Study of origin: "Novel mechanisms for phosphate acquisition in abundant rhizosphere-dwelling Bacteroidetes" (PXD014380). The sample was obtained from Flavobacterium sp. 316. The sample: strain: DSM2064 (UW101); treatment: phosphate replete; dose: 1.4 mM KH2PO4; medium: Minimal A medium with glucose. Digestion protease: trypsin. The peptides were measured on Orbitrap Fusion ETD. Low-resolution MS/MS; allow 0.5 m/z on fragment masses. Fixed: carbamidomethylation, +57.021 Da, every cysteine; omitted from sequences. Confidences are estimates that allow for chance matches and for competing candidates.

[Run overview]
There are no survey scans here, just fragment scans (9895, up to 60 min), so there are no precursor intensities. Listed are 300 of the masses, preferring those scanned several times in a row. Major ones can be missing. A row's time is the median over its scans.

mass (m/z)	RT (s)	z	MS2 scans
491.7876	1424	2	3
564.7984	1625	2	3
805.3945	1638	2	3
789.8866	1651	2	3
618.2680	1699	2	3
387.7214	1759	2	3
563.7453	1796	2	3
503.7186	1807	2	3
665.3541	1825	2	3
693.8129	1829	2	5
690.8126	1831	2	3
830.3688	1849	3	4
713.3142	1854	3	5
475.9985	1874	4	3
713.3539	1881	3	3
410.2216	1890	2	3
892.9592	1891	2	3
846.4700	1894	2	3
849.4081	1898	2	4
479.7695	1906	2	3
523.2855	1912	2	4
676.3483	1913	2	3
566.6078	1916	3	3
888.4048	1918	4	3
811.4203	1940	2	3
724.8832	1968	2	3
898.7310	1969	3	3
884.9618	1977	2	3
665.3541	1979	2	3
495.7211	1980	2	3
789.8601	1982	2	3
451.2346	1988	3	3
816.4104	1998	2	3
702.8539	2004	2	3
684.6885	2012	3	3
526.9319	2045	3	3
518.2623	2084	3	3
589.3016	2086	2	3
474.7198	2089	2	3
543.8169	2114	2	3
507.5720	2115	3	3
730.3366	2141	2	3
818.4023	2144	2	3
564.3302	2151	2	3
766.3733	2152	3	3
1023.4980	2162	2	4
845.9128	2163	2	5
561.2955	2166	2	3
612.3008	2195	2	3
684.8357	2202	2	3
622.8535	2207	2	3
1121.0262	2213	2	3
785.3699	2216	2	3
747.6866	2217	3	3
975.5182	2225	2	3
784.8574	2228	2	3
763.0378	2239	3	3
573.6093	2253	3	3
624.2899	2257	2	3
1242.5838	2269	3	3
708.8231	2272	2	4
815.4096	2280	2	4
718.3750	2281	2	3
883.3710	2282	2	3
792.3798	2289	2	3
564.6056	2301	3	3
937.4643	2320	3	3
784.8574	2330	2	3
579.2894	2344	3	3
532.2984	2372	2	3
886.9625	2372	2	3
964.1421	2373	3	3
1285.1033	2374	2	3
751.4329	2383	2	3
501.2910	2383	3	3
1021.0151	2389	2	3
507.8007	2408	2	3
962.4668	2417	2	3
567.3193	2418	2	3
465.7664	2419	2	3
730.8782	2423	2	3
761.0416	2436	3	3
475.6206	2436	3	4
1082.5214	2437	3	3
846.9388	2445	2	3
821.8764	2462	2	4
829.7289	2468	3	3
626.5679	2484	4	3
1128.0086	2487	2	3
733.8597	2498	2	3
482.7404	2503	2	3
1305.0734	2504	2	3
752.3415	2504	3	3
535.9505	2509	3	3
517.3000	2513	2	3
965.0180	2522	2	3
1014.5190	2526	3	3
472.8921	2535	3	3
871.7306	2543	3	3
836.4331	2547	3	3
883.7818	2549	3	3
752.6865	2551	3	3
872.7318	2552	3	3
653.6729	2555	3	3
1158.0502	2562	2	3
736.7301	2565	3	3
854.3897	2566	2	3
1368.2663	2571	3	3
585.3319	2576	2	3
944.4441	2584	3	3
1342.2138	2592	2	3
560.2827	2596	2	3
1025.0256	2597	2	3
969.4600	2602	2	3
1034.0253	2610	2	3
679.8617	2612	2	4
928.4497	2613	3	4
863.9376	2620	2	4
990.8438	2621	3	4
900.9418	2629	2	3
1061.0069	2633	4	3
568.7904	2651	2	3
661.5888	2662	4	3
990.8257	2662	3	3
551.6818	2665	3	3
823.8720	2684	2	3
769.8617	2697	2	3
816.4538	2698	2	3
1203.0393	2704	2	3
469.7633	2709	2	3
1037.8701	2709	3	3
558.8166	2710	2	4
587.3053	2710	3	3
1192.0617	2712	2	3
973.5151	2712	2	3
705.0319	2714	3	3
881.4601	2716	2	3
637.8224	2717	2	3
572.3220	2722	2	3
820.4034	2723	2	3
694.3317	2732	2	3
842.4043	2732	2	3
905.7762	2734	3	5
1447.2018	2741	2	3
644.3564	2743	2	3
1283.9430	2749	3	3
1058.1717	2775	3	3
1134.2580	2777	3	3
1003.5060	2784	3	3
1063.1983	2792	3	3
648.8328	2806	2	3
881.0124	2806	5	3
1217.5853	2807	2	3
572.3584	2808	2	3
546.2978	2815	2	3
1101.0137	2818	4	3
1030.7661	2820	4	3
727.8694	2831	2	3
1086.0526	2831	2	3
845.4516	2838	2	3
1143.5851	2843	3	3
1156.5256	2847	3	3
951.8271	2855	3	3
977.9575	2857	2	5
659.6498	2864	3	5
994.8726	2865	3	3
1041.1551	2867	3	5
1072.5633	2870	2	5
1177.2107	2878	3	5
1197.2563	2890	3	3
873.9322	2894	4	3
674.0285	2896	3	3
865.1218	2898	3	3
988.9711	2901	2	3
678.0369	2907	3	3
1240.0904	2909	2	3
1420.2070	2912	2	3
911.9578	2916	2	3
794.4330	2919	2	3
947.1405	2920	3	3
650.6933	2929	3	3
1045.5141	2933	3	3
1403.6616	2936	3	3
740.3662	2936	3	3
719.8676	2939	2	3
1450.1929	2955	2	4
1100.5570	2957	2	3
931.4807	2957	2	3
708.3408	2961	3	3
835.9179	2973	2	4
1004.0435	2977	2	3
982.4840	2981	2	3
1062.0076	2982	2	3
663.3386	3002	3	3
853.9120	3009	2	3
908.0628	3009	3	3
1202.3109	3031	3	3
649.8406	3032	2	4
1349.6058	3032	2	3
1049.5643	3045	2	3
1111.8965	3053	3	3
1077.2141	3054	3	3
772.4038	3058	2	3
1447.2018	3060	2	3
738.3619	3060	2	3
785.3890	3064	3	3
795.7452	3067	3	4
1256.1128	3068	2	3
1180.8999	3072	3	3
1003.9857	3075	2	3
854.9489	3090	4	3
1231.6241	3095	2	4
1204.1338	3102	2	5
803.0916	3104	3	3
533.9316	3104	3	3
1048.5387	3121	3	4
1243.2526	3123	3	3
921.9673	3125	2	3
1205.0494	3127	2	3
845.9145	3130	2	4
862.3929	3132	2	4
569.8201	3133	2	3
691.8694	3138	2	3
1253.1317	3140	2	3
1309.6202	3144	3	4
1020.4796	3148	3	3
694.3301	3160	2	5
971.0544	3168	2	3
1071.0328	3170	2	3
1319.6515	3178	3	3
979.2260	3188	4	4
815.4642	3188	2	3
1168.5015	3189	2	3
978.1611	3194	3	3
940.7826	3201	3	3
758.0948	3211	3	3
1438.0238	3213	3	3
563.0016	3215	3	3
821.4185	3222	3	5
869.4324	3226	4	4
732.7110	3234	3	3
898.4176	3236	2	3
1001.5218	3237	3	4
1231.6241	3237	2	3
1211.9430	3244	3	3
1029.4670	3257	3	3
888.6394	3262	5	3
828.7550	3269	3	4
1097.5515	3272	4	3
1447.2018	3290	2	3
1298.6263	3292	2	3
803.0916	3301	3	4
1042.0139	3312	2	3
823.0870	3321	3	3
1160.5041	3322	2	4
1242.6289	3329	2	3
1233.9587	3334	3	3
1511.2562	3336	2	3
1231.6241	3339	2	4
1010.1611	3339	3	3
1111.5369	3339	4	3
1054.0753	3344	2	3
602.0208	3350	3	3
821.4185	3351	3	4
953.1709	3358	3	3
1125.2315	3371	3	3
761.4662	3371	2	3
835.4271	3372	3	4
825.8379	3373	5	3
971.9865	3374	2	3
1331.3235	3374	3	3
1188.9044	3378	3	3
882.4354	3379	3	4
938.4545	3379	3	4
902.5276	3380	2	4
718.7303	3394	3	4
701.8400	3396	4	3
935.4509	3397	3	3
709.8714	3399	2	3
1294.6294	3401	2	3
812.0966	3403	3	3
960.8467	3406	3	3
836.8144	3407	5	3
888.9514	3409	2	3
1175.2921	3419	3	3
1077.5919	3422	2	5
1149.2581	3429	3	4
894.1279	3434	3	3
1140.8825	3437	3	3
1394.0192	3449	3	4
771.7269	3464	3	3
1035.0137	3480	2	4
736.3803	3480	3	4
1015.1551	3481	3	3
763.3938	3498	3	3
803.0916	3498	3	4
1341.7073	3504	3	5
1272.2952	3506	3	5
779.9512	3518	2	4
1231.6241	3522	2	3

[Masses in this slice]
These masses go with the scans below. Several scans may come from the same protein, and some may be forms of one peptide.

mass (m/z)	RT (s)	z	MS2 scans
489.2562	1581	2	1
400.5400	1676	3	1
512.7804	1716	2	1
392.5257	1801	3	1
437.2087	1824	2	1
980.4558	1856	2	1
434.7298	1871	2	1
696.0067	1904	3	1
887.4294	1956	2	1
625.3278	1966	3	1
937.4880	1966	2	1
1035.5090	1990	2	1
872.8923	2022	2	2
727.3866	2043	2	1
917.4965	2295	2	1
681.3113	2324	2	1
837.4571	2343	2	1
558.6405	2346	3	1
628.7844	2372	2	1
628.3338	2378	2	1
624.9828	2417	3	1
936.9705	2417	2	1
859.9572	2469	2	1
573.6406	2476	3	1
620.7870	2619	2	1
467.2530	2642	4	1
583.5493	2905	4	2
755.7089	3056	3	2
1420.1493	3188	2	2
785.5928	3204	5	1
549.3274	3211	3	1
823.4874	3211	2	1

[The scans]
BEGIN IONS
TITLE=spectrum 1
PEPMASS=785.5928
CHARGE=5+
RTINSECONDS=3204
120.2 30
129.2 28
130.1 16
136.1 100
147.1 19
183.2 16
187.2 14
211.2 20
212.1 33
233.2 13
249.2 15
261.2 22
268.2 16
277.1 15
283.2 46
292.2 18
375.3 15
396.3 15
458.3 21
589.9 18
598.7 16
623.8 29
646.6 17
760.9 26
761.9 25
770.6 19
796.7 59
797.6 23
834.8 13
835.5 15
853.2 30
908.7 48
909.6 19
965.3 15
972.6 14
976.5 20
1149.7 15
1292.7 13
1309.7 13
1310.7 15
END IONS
Interpreted peaks: none
ID: unidentified

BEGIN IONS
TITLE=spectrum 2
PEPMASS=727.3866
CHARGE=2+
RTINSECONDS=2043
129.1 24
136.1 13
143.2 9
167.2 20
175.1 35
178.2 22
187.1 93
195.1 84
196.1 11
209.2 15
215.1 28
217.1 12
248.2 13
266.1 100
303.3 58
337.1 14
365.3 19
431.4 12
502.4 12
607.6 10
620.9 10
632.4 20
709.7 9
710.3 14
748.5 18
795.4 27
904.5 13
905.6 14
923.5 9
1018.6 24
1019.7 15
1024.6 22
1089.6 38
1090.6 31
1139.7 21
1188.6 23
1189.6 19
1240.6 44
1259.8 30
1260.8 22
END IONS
Interpreted peaks: {"175.1": "y1 +R", "431.4": "y4 +AAN", "502.4": "y5 +A", "748.5": "y7 +FV", "904.5": "y9 +GV", "1018.6": "y10 +N", "1089.6": "y11 +A", "1188.6": "y12 +V", "1259.8": "y13 +A", "195.1": "b2 +GH", "266.1": "b3 +A", "365.3": "b4 +V", "248.2": "b3-H2O", "167.2": "a2", "337.1": "a4", "1019.7": "y10 iso1", "1090.6": "y11 iso1", "1189.6": "y12 iso1", "1260.8": "y13 iso1"}
ID: GHAVANGVFVAAANR
P(correct): 99%

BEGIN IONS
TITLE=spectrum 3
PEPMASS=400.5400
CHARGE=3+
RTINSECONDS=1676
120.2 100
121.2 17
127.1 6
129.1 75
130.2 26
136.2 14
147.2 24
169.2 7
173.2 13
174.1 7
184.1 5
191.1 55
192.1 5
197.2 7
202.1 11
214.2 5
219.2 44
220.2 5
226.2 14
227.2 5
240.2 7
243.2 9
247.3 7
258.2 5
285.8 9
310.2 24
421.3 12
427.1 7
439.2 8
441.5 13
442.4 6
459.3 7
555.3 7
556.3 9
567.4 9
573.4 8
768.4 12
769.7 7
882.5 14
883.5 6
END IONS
Interpreted peaks: none
ID: unknown

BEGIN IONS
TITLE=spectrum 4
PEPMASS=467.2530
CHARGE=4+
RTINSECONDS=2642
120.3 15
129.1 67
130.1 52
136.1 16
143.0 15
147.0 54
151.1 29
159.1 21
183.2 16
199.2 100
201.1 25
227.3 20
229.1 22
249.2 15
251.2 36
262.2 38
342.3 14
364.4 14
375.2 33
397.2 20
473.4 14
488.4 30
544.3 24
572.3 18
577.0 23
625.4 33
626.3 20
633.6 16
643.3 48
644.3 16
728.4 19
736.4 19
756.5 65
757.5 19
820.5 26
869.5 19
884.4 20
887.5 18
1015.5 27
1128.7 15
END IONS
Interpreted peaks: {"147.0": "y1 +K", "262.2": "y2 +D", "375.2": "y3 +L", "488.4": "y4 +L", "625.4": "y5 +H", "884.4": "y7 +MQ", "820.5": "y14²⁺", "227.3": "b2 +IL", "342.3": "b3 +D", "869.5": "b8", "129.1": "y1-H2O", "736.4": "y6-NH3", "199.2": "a2"}
ID: ILDADRNALMQHLLDK
P(correct): 99%

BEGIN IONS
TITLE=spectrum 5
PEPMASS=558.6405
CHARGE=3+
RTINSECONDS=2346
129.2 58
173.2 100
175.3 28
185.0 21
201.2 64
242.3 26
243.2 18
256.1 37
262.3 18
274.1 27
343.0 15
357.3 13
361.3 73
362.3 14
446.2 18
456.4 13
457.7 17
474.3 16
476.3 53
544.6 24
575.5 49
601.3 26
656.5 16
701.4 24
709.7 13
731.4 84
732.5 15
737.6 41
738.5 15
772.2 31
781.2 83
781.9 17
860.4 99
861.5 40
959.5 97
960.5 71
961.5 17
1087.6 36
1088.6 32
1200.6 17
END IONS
Interpreted peaks: {"175.3": "y1 +R", "262.3": "y2 +S", "361.3": "y3 +V", "476.3": "y4 +D", "575.5": "y5 +V", "731.4": "y7 +GV", "737.6": "y14²⁺", "781.2": "y15²⁺ +S", "201.2": "b2 +IS", "601.3": "b6", "656.5": "y6-H2O", "173.2": "a2", "701.4": "a7", "362.3": "y3 iso1", "732.5": "y7 iso1"}
ID: ISGTELKVDGVVDVSR
P(correct): 99%

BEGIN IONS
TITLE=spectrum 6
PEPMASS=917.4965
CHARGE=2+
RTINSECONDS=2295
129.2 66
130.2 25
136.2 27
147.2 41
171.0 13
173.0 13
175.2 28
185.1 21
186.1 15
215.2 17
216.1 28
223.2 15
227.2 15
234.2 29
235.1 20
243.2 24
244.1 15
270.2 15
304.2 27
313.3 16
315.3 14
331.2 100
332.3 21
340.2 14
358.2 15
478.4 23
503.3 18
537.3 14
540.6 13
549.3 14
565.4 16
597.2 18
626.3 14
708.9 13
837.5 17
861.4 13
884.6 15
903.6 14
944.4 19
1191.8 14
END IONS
Interpreted peaks: {"147.2": "y1 +K", "234.2": "y2 +S", "331.2": "y3 +P", "884.6": "y8", "216.1": "b2 +SK", "315.3": "b3 +V", "129.2": "y1-H2O", "478.4": "y4 or y9²⁺", "1191.8": "y11 or b13-H2O"}
ID: SKVGTIGHVAATSFFPSK
P(correct): 90%

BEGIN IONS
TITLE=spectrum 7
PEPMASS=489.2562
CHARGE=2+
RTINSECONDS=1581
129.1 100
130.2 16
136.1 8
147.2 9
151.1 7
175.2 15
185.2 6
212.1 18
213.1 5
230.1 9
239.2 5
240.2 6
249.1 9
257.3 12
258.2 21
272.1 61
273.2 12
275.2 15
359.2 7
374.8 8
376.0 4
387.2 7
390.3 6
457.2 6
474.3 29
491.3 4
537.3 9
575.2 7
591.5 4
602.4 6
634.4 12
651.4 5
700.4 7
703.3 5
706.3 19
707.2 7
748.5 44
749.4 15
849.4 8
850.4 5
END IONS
Interpreted peaks: {"175.2": "y1 +R", "272.1": "y2 +P", "849.4": "y7", "258.2": "b2 +KE", "706.3": "b6", "703.3": "y6-NH3", "240.2": "b2-H2O", "230.1": "a2", "136.1": "imm(Y)", "707.2": "b6 iso1", "850.4": "y7 iso1"}
ID: KEVGYEPR
P(correct): 35%
Next best: GLTAFTDPR, probability 25%
Another sequence also explains some of the peaks.

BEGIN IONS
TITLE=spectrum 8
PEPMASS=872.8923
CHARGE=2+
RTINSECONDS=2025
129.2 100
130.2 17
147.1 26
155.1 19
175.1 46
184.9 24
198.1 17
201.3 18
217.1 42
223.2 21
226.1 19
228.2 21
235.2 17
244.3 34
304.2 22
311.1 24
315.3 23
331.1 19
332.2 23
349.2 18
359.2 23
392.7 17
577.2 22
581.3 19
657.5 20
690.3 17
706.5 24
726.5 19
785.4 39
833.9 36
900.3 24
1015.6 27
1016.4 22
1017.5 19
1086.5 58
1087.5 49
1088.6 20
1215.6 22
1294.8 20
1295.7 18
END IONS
Interpreted peaks: {"175.1": "y1 +R", "581.3": "y5", "785.4": "y7 +GF", "1015.6": "y9 +DD", "1086.5": "y10 +A", "217.1": "b2 +TD", "332.2": "b3 +D", "304.2": "a3", "1016.4": "y9 iso1", "1087.5": "y10 iso1"}
ID: TDDQAKADDGFATAYR
P(correct): 99%

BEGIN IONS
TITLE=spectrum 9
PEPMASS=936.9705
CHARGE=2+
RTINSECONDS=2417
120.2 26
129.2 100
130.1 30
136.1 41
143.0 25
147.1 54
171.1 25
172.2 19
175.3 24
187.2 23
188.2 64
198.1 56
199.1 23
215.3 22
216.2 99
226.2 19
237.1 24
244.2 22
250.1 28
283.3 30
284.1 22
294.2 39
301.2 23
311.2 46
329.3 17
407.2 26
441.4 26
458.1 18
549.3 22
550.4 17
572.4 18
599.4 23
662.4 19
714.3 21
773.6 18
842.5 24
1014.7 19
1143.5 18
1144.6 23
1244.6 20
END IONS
Interpreted peaks: {"147.1": "y1 +K", "294.2": "y2 +F", "441.4": "y3 +F", "599.4": "y5 +AS", "714.3": "y6 +D", "842.5": "y7 +K", "1143.5": "y10 +STI", "572.4": "y10²⁺", "1244.6": "y11 +T", "216.2": "b2 +NT", "329.3": "b3 +I", "129.2": "y1-H2O", "198.1": "b2-H2O", "311.2": "b3-H2O", "188.2": "a2", "301.2": "a3", "120.2": "imm(F)"}
ID: NTIGNETSTIKDASFFK
P(correct): 99%

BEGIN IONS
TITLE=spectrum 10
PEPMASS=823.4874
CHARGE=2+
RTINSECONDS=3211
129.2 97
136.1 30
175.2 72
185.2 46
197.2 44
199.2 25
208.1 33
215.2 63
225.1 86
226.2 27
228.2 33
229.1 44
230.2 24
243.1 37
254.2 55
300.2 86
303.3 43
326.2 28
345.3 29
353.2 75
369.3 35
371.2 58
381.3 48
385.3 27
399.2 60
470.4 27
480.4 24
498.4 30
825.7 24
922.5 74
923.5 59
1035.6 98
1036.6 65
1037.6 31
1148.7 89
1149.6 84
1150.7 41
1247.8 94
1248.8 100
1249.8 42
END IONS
Interpreted peaks: {"175.2": "y1 +R", "303.3": "y2 +K", "922.5": "y7", "1035.6": "y8 +I", "1148.7": "y9 +I", "1247.8": "y10 +V", "243.1": "b2 +EL", "300.2": "b3 +G", "399.2": "b4 +V", "498.4": "b5 +V", "225.1": "b2-H2O", "381.3": "b4-H2O", "480.4": "b5-H2O", "215.2": "a2", "371.2": "a4", "470.4": "a5", "1036.6": "y8 iso1"}
ID: ELGVVIIVPFFEKR
P(correct): 99%

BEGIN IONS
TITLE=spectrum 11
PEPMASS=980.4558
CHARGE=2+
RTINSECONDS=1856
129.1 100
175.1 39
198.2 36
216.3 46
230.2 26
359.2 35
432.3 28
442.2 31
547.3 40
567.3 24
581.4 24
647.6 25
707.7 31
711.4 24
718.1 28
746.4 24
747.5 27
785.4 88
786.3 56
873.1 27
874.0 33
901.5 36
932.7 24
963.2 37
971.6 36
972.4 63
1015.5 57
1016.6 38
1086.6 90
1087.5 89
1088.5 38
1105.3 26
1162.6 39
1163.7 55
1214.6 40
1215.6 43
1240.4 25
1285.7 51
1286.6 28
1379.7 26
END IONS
Against scan 8, this peptide measures about 215.13 Da heavier. Shared peaks include scan 8's y1, y5, y7, y9 and y10. Shifted by that mass: scan 8's b2 to 432.3 (b4 here), b3 to 547.3 (b5 here).
Interpreted peaks: {"175.1": "y1 +R", "581.4": "y5", "785.4": "y7 +GF", "1015.5": "y9 +DD", "1086.6": "y10 +A", "1214.6": "y11 +K", "1285.7": "y12 +A", "707.7": "y13²⁺ +Q", "873.1": "y16²⁺ +TDD", "216.3": "b2 +SK", "432.3": "b4 +TD", "547.3": "b5 +D", "746.4": "b7 +QA", "1379.7": "b13", "711.4": "y6-NH3", "198.2": "b2-H2O", "1215.6": "b12-NH3", "971.6": "parent-H2O²⁺", "786.3": "y7 iso1", "1016.6": "y9 iso1", "1286.6": "y12 iso1"}
ID: SKTDDQAKADDGFATAYR
P(correct): 99%

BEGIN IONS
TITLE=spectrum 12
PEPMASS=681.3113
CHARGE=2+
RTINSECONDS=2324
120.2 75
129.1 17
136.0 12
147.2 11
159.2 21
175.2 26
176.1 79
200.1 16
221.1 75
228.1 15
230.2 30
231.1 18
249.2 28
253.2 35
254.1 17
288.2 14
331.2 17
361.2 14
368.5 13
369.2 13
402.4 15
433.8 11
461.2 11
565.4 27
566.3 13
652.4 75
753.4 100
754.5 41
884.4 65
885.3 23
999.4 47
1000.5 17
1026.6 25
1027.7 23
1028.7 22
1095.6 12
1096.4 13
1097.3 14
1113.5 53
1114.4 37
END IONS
Interpreted peaks: {"175.2": "y1 +R", "288.2": "y2 +L", "402.4": "y3 +N", "565.4": "y4 +Y", "652.4": "y5 +S", "753.4": "y6 +T", "884.4": "y7 +M", "999.4": "y8 +D", "1113.5": "y9 +N", "249.2": "b2 +FT", "433.8": "y7-H2O²⁺", "1095.6": "y9-H2O", "1096.4": "y9-NH3", "461.2": "b4-NH3", "221.1": "a2", "136.0": "imm(Y)", "566.3": "y4 iso1", "754.5": "y6 iso1", "885.3": "y7 iso1", "1000.5": "y8 iso1", "1114.4": "y9 iso1"}
ID: FTNDMTSYNLR
P(correct): 99%

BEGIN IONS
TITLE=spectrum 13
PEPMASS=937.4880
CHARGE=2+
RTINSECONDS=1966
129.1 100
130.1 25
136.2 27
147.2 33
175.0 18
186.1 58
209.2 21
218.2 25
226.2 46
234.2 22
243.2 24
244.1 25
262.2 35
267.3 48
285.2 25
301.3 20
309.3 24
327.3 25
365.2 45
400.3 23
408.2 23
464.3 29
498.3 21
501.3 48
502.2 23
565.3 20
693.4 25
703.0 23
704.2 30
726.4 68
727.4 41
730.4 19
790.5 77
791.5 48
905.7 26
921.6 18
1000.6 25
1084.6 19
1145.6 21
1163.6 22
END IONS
Interpreted peaks: none
ID: unassigned

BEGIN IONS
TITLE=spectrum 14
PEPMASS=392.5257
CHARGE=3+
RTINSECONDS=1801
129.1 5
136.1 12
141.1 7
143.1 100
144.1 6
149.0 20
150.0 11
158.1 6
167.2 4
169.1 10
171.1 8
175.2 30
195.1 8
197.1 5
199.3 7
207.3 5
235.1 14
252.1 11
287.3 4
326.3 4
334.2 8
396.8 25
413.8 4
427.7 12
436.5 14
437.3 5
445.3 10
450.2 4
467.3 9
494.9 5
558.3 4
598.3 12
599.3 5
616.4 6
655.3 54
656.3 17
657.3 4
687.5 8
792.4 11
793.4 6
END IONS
Interpreted peaks: {"175.2": "y1 +R", "467.3": "y3 +YE", "598.3": "y4 +M", "655.3": "y5 +G", "792.4": "y6 +H", "396.8": "y6²⁺", "171.1": "b2 +GI", "436.5": "b8²⁺", "158.1": "y1-NH3", "450.2": "y3-NH3", "427.7": "b8-H2O²⁺", "143.1": "a2", "252.1": "b3-H2O or b5-H2O²⁺", "136.1": "imm(Y)", "599.3": "y4 iso1", "656.3": "y5 iso1", "793.4": "y6 iso1"}
ID: GIVNHGMYER
P(correct): 99%

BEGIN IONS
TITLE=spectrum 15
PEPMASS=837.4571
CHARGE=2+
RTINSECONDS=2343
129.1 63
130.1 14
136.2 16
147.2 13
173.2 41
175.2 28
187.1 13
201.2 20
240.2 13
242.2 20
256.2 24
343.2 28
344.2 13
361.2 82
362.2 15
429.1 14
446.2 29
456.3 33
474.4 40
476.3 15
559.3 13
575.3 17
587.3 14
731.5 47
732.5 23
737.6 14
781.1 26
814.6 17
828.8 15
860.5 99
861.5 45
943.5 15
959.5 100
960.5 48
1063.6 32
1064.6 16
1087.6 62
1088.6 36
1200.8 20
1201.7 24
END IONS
The same neutral mass as scan 5, at another charge and at about the same time. Recurring here: scan 5's b2, y1, y3, y4, y5, y7, y14²⁺ and y15²⁺.
Interpreted peaks: {"175.2": "y1 +R", "361.2": "y3 +VS", "476.3": "y4 +D", "575.3": "y5 +V", "731.5": "y7 +GV", "737.6": "y14²⁺", "781.1": "y15²⁺ +S", "201.2": "b2 +IS", "943.5": "b9", "343.2": "y3-H2O", "240.2": "b3-H2O", "173.2": "a2", "828.8": "parent-H2O²⁺", "362.2": "y3 iso1", "732.5": "y7 iso1"}
ID: ISGTELKVDGVVDVSR
P(correct): 99%

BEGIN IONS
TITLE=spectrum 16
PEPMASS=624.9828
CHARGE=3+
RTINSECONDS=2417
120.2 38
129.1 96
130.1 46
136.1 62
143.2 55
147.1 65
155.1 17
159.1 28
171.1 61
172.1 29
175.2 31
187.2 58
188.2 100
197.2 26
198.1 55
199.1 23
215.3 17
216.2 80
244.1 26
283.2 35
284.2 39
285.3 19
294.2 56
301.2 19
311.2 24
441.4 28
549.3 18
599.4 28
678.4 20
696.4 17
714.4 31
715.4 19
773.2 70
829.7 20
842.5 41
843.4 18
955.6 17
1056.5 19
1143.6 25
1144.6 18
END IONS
Same neutral mass as scan 9, at another charge and at about the same time. The peaks in common include that scan's b2, y1, y2, y3, y5, y6, y7 and y10.
Interpreted peaks: {"147.1": "y1 +K", "294.2": "y2 +F", "441.4": "y3 +F", "599.4": "y5 +AS", "714.4": "y6 +D", "842.5": "y7 +K", "955.6": "y8 +I", "1056.5": "y9 +T", "1143.6": "y10 +S", "773.2": "y14²⁺", "829.7": "y15²⁺ +I", "216.2": "b2 +NT", "129.1": "y1-H2O", "696.4": "y6-H2O", "678.4": "y12-H2O²⁺", "198.1": "b2-H2O", "311.2": "b3-H2O", "188.2": "a2", "301.2": "a3", "120.2": "imm(F)", "715.4": "y6 iso1", "843.4": "y7 iso1", "1144.6": "y10 iso1"}
ID: NTIGNETSTIKDASFFK
P(correct): 99%

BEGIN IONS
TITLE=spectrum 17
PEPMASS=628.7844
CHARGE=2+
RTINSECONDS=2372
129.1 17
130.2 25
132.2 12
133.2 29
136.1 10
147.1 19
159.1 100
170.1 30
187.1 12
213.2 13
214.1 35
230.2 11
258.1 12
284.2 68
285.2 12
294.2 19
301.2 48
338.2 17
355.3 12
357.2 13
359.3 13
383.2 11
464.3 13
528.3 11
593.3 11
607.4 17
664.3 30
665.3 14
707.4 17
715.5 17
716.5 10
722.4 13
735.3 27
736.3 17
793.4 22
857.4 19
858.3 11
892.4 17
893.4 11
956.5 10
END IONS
Interpreted peaks: {"147.1": "y1 +K", "294.2": "y2 +M(ox)", "528.3": "y4 +SF", "857.4": "y7 +AEE", "956.5": "y8 +V", "301.2": "b2 +WN", "129.1": "y1-H2O", "130.2": "y1-NH3", "284.2": "b2-NH3", "383.2": "b3-NH3", "858.3": "y7 iso1"}
ID: WNVAEESFM(ox)K
P(correct): 99%

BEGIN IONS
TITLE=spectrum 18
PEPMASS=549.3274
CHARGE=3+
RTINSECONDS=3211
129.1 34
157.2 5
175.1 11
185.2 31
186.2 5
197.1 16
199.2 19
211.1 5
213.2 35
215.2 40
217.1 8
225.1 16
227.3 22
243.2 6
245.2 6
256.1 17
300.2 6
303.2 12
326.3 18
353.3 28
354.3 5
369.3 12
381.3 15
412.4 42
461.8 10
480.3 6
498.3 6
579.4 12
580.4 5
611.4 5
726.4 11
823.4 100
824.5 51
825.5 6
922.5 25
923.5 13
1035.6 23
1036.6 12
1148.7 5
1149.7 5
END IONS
The same neutral mass as scan 10, at another charge and at about the same time. Shared peaks include scan 10's b2, b3, b5, y1, y2, y7, y8 and y9.
Interpreted peaks: {"175.1": "y1 +R", "303.2": "y2 +K", "579.4": "y4 +FE", "726.4": "y5 +F", "823.4": "y6 +P", "922.5": "y7 +V", "461.8": "y7²⁺", "1035.6": "y8 +I", "1148.7": "y9 +I", "243.2": "b2 +EL", "300.2": "b3 +G", "498.3": "b5 +VV", "611.4": "b6 +I", "412.4": "b8²⁺ +IV", "157.2": "y1-H2O", "225.1": "b2-H2O", "381.3": "b4-H2O", "480.3": "b5-H2O", "215.2": "a2", "580.4": "y4 iso1", "824.5": "y6 iso1", "923.5": "y7 iso1", "1036.6": "y8 iso1"}
ID: ELGVVIIVPFFEKR
P(correct): 99%

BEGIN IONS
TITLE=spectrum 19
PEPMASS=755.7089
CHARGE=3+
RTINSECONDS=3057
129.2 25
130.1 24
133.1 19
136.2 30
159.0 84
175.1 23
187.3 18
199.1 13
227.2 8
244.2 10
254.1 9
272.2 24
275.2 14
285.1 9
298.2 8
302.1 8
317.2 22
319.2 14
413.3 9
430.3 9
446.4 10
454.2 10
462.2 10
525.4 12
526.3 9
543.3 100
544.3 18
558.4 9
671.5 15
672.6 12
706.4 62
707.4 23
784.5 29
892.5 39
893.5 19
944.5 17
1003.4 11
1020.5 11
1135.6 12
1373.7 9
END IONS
Interpreted peaks: {"175.1": "y1 +R", "317.2": "y3 +AA", "446.4": "y4 +E", "543.3": "y5 +P", "272.2": "y5²⁺", "706.4": "y6 +Y", "892.5": "y7 +W", "1020.5": "y8 +Q", "1135.6": "y9 +D", "558.4": "b6", "671.5": "b7 +L", "784.5": "b8 +I", "944.5": "b9 +C", "1373.7": "b12 +WDQ", "1003.4": "y8-NH3", "136.2": "imm(Y)", "159.0": "imm(W)", "544.3": "y5 iso1", "707.4": "y6 iso1", "893.5": "y7 iso1"}
ID: K(me)GTVGTLICWDQWYPEAAR
P(correct): 40%

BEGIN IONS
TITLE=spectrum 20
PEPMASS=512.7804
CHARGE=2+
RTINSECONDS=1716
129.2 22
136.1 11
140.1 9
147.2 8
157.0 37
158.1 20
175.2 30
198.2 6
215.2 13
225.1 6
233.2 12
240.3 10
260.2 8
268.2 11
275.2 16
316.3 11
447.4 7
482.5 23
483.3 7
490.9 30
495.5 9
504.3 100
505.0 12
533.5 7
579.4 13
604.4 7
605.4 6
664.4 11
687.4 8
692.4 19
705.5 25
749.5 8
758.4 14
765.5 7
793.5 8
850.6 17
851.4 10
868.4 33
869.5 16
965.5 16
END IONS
Interpreted peaks: {"175.2": "y1 +R", "533.5": "y5", "604.4": "y6 +A", "705.5": "y7 +T", "868.4": "y8 +Y", "579.4": "b5", "692.4": "b6 +L", "793.5": "b7 +T", "850.6": "b8 +G", "157.0": "y1-H2O", "215.2": "y2-NH3", "316.3": "y3-NH3", "687.4": "y7-H2O", "129.2": "a1", "664.4": "a6", "765.5": "a7", "136.1": "imm(Y)", "851.4": "b8 iso1", "869.5": "y8 iso1"}
ID: RYTASLTGR
P(correct): 99%

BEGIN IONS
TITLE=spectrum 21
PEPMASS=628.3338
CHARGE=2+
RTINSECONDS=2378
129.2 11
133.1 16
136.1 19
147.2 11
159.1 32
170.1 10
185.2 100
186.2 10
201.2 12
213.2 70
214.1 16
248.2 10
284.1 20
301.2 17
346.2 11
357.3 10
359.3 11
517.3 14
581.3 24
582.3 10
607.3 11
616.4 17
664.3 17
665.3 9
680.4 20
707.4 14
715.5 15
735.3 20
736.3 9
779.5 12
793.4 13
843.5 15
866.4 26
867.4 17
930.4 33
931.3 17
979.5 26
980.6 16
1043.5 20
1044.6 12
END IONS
Interpreted peaks: {"147.2": "y1 +K", "248.2": "y2 +T", "581.3": "y5 +GM(ox)E", "680.4": "y6 +V", "843.5": "y7 +Y", "930.4": "y8 +S", "1043.5": "y9 +I", "213.2": "b2 +LV", "129.2": "y1-H2O", "185.2": "a2", "136.1": "imm(Y)", "582.3": "y5 iso1", "931.3": "y8 iso1", "1044.6": "y9 iso1"}
ID: LVISYVGM(ox)ETK
P(correct): 99%

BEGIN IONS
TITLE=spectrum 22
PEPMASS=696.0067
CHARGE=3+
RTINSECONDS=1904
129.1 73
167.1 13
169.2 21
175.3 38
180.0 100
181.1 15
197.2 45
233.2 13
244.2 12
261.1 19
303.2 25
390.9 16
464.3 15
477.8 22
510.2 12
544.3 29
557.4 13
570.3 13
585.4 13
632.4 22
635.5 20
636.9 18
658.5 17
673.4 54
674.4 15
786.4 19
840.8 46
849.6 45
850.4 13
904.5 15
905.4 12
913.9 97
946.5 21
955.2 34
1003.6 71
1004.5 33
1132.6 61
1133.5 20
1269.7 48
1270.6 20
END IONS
Interpreted peaks: {"175.3": "y1 +R", "303.2": "y2 +Q", "544.3": "y4 +QI", "673.4": "y5 +E", "786.4": "y6 +I", "946.5": "y7 +C", "1003.6": "y8 +G", "1132.6": "y9 +E", "1269.7": "y10 +H", "635.5": "y10²⁺", "849.6": "y14²⁺", "913.9": "y15²⁺ +K", "658.5": "y16³⁺ +M(ox)", "261.1": "b2 +IM(ox)", "477.8": "b8²⁺", "904.5": "y15-H2O²⁺", "233.2": "a2", "674.4": "y5 iso1", "1004.5": "y8 iso1", "1133.5": "y9 iso1", "1270.6": "y10 iso1"}
ID: IM(ox)KEEGIHEGCIEQIQR
P(correct): 99%

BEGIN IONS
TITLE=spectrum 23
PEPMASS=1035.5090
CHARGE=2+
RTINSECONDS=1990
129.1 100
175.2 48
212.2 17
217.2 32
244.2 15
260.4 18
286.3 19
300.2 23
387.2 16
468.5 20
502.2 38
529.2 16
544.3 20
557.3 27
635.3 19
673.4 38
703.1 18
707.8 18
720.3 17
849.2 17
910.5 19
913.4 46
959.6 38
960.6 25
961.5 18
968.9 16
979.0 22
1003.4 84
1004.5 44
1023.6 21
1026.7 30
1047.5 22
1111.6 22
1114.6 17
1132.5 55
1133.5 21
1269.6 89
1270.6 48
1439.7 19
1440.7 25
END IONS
Compared with scan 22, this peptide measures about 15.99 Da lighter. The peaks in common include that scan's y1, y4, y5, y8, y9, y10 and y10²⁺.
Interpreted peaks: {"175.2": "y1 +R", "544.3": "y4 +QIQ", "673.4": "y5 +E", "1003.4": "y8 +GCI", "1132.5": "y9 +E", "1269.6": "y10 +H", "635.3": "y10²⁺", "1439.7": "y12 +GI", "720.3": "y12²⁺", "913.4": "y15²⁺ +KEE", "979.0": "y16²⁺ +M", "502.2": "b4", "1114.6": "y9-H2O", "217.2": "a2", "1026.7": "parent-H2O²⁺", "1004.5": "y8 iso1", "1133.5": "y9 iso1", "1270.6": "y10 iso1"}
ID: IMKEEGIHEGCIEQIQR
P(correct): 99%

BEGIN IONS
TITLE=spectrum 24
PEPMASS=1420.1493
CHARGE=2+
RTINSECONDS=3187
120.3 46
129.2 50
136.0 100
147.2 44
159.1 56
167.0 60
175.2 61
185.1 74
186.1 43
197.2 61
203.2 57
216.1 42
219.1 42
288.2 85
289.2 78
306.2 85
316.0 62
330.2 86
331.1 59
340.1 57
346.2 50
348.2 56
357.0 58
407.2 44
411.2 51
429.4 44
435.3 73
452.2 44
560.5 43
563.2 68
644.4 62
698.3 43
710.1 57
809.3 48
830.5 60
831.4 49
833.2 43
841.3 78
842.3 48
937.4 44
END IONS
Interpreted peaks: {"175.2": "y1 +R", "306.2": "y2 +M", "435.3": "y3 +E", "563.2": "y4 +Q", "710.1": "y5 +F", "809.3": "y6 +V", "288.2": "y2-H2O", "120.3": "imm(F)", "136.0": "imm(Y)"}
ID: TVPSYTQFDILN(deam)SQESMSVFQEMR picked at isotope +1
P(correct): 40%
Next best: TVPSYTQFDILNSQ(deam)ESMSVFQEMR picked at isotope +1, probability 10%; TVPSYTQ(deam)FDILNSQESMSVFQEMR picked at isotope +1, probability 10%

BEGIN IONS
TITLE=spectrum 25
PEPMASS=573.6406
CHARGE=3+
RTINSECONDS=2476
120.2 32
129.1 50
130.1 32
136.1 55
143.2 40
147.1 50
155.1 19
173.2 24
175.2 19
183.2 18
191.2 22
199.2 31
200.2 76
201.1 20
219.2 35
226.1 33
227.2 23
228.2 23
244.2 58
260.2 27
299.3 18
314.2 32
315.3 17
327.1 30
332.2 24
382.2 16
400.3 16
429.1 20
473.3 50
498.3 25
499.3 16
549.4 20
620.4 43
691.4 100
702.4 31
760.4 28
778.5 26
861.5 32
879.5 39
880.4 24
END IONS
Interpreted peaks: {"147.1": "y1 +K", "244.2": "y2 +P", "315.3": "y3 +A", "473.3": "y5 +GT", "620.4": "y6 +F", "778.5": "y8 +GT", "879.5": "y9 +T", "143.2": "b2 +AA", "200.2": "b3 +G", "299.3": "b4 +V", "400.3": "b5 +T", "129.1": "y1-H2O", "226.1": "y2-H2O", "183.2": "b3-NH3", "382.2": "b5-H2O", "760.4": "y15²⁺ or y8-H2O", "120.2": "imm(F)", "880.4": "y9 iso1"}
ID: AAGVTVQNVTGTFGTAPK
P(correct): 99%

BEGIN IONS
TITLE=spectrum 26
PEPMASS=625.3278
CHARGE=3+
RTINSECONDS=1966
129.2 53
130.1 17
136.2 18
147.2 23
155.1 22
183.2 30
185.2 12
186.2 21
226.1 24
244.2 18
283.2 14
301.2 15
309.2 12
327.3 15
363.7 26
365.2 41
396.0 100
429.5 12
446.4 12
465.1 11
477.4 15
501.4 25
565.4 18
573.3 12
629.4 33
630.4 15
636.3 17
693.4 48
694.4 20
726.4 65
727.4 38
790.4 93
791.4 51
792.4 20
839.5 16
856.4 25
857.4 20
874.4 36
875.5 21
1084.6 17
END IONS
Interpreted peaks: none
ID: unidentified

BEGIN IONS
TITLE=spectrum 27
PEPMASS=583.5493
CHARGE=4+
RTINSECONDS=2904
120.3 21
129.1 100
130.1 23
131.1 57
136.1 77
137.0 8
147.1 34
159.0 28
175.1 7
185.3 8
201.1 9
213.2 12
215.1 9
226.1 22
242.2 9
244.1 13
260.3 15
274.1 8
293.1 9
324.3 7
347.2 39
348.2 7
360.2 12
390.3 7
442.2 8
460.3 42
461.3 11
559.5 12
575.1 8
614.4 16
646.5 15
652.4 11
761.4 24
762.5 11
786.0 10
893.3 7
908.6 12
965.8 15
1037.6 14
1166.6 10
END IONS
Interpreted peaks: {"147.1": "y1 +K", "260.3": "y2 +L", "347.2": "y3 +S", "460.3": "y4 +I", "559.5": "y5 +V", "646.5": "y6 +S", "761.4": "y7 +D", "908.6": "y8 +F", "1037.6": "y9 +E", "965.8": "y16²⁺", "159.0": "b2 +SA", "274.1": "b3 +D", "614.4": "b6 +KPD", "1166.6": "b10", "129.1": "y1-H2O", "242.2": "y2-H2O", "131.1": "a2", "786.0": "b13²⁺ or y13²⁺", "120.3": "imm(F)", "136.1": "imm(Y)", "461.3": "y4 iso1", "762.5": "y7 iso1"}
ID: SADKPDFYEIKEFDSVISLK
P(correct): 99%

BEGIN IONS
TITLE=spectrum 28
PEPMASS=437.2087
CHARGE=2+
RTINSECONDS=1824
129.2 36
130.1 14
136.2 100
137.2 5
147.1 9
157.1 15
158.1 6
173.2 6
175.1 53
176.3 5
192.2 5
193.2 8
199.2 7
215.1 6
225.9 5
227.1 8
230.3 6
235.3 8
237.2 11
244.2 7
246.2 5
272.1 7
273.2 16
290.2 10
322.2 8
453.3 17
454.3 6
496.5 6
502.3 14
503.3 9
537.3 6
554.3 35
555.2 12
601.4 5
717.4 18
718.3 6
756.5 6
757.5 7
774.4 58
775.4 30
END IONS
Interpreted peaks: {"175.1": "y1 +R", "290.2": "y2 +D", "453.3": "y3 +Y", "554.3": "y4 +T", "717.4": "y5 +Y", "774.4": "y6 +G", "157.1": "b2 +VG", "272.1": "y2-H2O", "273.2": "y2-NH3", "537.3": "y4-NH3", "756.5": "y6-H2O", "129.2": "a2", "136.2": "imm(Y)", "454.3": "y3 iso1", "555.2": "y4 iso1", "718.3": "y5 iso1", "775.4": "y6 iso1"}
ID: VGYTYDR
P(correct): 99%

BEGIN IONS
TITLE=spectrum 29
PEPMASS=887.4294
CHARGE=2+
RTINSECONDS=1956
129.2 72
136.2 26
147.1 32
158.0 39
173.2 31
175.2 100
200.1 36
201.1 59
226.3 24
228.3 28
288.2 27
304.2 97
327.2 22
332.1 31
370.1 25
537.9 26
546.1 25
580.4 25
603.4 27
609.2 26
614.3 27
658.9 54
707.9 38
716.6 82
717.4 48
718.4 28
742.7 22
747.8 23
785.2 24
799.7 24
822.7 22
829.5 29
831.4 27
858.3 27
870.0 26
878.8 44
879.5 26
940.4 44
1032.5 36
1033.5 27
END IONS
Interpreted peaks: {"175.2": "y1 +R", "304.2": "y2 +E", "603.4": "y5 +AVE", "717.4": "y6 +N", "1032.5": "y8 +WE", "658.9": "y10²⁺ +RK", "716.6": "y11²⁺ +D", "228.3": "b2 +LN", "614.3": "b5 +DDR", "829.5": "y7-NH3", "200.1": "a2", "878.8": "parent-H2O²⁺", "718.4": "y6 iso1", "1033.5": "y8 iso1"}
ID: LNDDRKWENAVEER
P(correct): 99%

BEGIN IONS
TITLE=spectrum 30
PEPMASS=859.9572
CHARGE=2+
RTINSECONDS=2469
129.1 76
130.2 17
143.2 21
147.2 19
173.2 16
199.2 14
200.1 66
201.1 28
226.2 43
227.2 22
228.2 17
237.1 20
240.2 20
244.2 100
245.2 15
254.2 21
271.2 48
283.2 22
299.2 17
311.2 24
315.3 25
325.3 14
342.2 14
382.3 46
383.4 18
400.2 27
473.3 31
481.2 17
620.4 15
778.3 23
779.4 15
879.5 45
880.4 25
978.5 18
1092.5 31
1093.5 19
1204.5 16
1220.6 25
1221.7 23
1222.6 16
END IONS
The same neutral mass as scan 25, at another charge and at about the same time. Recurring here: scan 25's b5, y1, y2, y3, y5, y6, y8 and y9.
Interpreted peaks: {"147.2": "y1 +K", "244.2": "y2 +P", "315.3": "y3 +A", "473.3": "y5 +GT", "620.4": "y6 +F", "778.3": "y8 +GT", "879.5": "y9 +T", "978.5": "y10 +V", "1092.5": "y11 +N", "1220.6": "y12 +Q", "143.2": "b2 +AA", "200.1": "b3 +G", "299.2": "b4 +V", "400.2": "b5 +T", "129.1": "y1-H2O", "226.2": "y2-H2O", "382.3": "b5-H2O", "481.2": "b6-H2O", "271.2": "a4", "880.4": "y9 iso1", "1093.5": "y11 iso1", "1221.7": "y12 iso1"}
ID: AAGVTVQNVTGTFGTAPK
P(correct): 99%

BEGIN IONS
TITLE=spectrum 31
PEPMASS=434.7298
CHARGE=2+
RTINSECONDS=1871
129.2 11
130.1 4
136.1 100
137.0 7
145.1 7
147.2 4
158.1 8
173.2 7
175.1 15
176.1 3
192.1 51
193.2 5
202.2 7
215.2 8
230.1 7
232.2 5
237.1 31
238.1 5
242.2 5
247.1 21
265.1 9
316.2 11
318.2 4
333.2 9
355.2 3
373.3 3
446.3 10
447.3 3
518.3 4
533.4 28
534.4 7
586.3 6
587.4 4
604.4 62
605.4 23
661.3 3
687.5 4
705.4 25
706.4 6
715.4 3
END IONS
Compared with scan 20, this peptide measures about 156.10 Da lighter. Recurring here: that scan's y1, y5, y6 and y7.
Interpreted peaks: {"175.1": "y1 +R", "232.2": "y2 +G", "333.2": "y3 +T", "446.3": "y4 +L", "533.4": "y5 +S", "604.4": "y6 +A", "705.4": "y7 +T", "265.1": "b2 +YT", "158.1": "y1-NH3", "215.2": "y2-NH3", "316.2": "y3-NH3", "586.3": "y6-H2O", "687.5": "y7-H2O", "247.1": "b2-H2O", "318.2": "b3-H2O", "518.3": "b5-H2O", "237.1": "a2", "447.3": "y4 iso1", "534.4": "y5 iso1", "605.4": "y6 iso1", "706.4": "y7 iso1"}
ID: YTASLTGR
P(correct): 99%

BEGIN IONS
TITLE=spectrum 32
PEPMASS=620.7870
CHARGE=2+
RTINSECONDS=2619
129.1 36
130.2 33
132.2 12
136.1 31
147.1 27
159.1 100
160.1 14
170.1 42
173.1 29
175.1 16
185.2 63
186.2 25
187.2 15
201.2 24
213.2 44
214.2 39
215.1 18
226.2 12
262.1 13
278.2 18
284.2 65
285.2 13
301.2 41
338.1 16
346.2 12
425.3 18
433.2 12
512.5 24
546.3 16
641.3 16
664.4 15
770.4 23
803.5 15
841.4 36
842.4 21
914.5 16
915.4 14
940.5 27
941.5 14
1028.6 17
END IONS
Compared with scan 17, this peptide measures about 15.99 Da lighter. Shared peaks include that scan's b2 and y1. Moved by the same mass: that scan's y2 to 278.2, y7 to 841.4, y8 to 940.5.
Interpreted peaks: {"147.1": "y1 +K", "278.2": "y2 +M", "425.3": "y3 +F", "641.3": "y5 +ES", "770.4": "y6 +E", "841.4": "y7 +A", "940.5": "y8 +V", "301.2": "b2 +WN", "129.1": "y1-H2O", "284.2": "b2-NH3", "842.4": "y7 iso1", "941.5": "y8 iso1"}
ID: WNVAEESFMK
P(correct): 99%

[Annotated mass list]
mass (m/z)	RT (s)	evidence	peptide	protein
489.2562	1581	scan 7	KEVGYEPR (only a guess)	-
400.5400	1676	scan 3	unknown	-
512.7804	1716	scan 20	RYTASLTGR	TonB-dependent receptor, plug (A0A444VYC0)
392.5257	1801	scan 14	GIVNHGMYER	DegT/DnrJ/EryC1/StrS aminotransferase (A0A444W1N8)
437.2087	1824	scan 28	VGYTYDR	TonB-dependent receptor, plug (A0A444VYC0)
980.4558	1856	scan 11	SKTDDQAKADDGFATAYR	Dipeptidyl-peptidase (A0AAC9GI62)
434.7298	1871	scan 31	YTASLTGR	TonB-dependent receptor, plug (A0A444VYC0)
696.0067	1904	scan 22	IM(ox)KEEGIHEGCIEQIQR	fabV
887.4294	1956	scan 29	LNDDRKWENAVEER	purL
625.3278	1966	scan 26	unknown	-
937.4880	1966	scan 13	unknown	-
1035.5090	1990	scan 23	IMKEEGIHEGCIEQIQR	fabV
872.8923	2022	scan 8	TDDQAKADDGFATAYR	Dipeptidyl-peptidase (A0AAC9GI62)
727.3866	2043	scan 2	GHAVANGVFVAAANR	N-carbamoylputrescine amidase (A0ABY0LRG4)
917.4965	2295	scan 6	SKVGTIGHVAATSFFPSK	DegT/DnrJ/EryC1/StrS aminotransferase (A0A444W1N8)
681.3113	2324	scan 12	FTNDMTSYNLR	TonB-dependent receptor, plug (A0A444VYC0)
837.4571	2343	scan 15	ISGTELKVDGVVDVSR	TonB-dependent receptor, plug (A0A444VYC0)
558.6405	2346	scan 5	ISGTELKVDGVVDVSR	TonB-dependent receptor, plug (A0A444VYC0)
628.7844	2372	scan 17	WNVAEESFM(ox)K	TonB-dependent receptor, plug (A0A444VYC0)
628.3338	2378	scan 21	LVISYVGM(ox)ETK	TonB-dependent receptor, plug (A0A444VYC0)
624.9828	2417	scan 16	NTIGNETSTIKDASFFK	purL
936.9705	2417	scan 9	NTIGNETSTIKDASFFK	purL
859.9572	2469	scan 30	AAGVTVQNVTGTFGTAPK	TonB-dependent receptor, plug (A0A444VYC0)
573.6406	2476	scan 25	AAGVTVQNVTGTFGTAPK	TonB-dependent receptor, plug (A0A444VYC0)
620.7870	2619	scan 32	WNVAEESFMK	TonB-dependent receptor, plug (A0A444VYC0)
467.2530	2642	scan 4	ILDADRNALMQHLLDK	DegT/DnrJ/EryC1/StrS aminotransferase (A0A444W1N8)
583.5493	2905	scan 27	SADKPDFYEIKEFDSVISLK	purL
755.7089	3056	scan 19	K(me)GTVGTLICWDQWYPEAAR (only a guess)	N-carbamoylputrescine amidase (A0ABY0LRG4), if the peptide is right
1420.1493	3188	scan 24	TVPSYTQFDILN(deam)SQESMSVFQEMR picked at isotope +1 (only a guess)	a variant or close relative of TonB-dependent receptor, plug (A0A444VYC0), if the peptide is right
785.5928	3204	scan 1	unknown	-
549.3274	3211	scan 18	ELGVVIIVPFFEKR	N-carbamoylputrescine amidase (A0ABY0LRG4)
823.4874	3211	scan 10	ELGVVIIVPFFEKR	N-carbamoylputrescine amidase (A0ABY0LRG4)

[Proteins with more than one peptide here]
- Scans 2, 10 and 18: 2 peptides of N-carbamoylputrescine amidase (SAMN02927916_2465, A0ABY0LRG4, Flavobacterium anhuiense). These scans cover residues 88-101 and 212-226 of its 303 residues. Scan 19 may belong here too.
- Scans 4, 6 and 14: 3 peptides of DegT/DnrJ/EryC1/StrS aminotransferase (NU08_1484, A0A444W1N8, Flavobacterium anhuiense). These scans cover residues 175-192, 216-225 and 297-312 of its 377 residues.
- Scans 5, 12, 15, 17, 20, 21, 25, 28, 30, 31 and 32: 8 peptides of TonB-dependent receptor, plug (NU08_2201, A0A444VYC0, Flavobacterium anhuiense). These scans cover residues 189-199, 243-258, 264-281, 704-714, 794-809 and 834-843 of its 1241 residues. Scan 24 may belong here too.
- Scans 8 and 11: 2 peptides of Dipeptidyl-peptidase (BB050_02099, A0AAC9GI62, Flavobacterium anhuiense). These scans cover residues 529-546 of its 714 residues.
- Scans 9, 16, 27 and 29: 3 peptides of Phosphoribosylformylglycinamidine synthase (purL, A0A444W5F8, Flavobacterium anhuiense). These scans cover residues 226-245, 295-308 and 790-806 of its 1217 residues.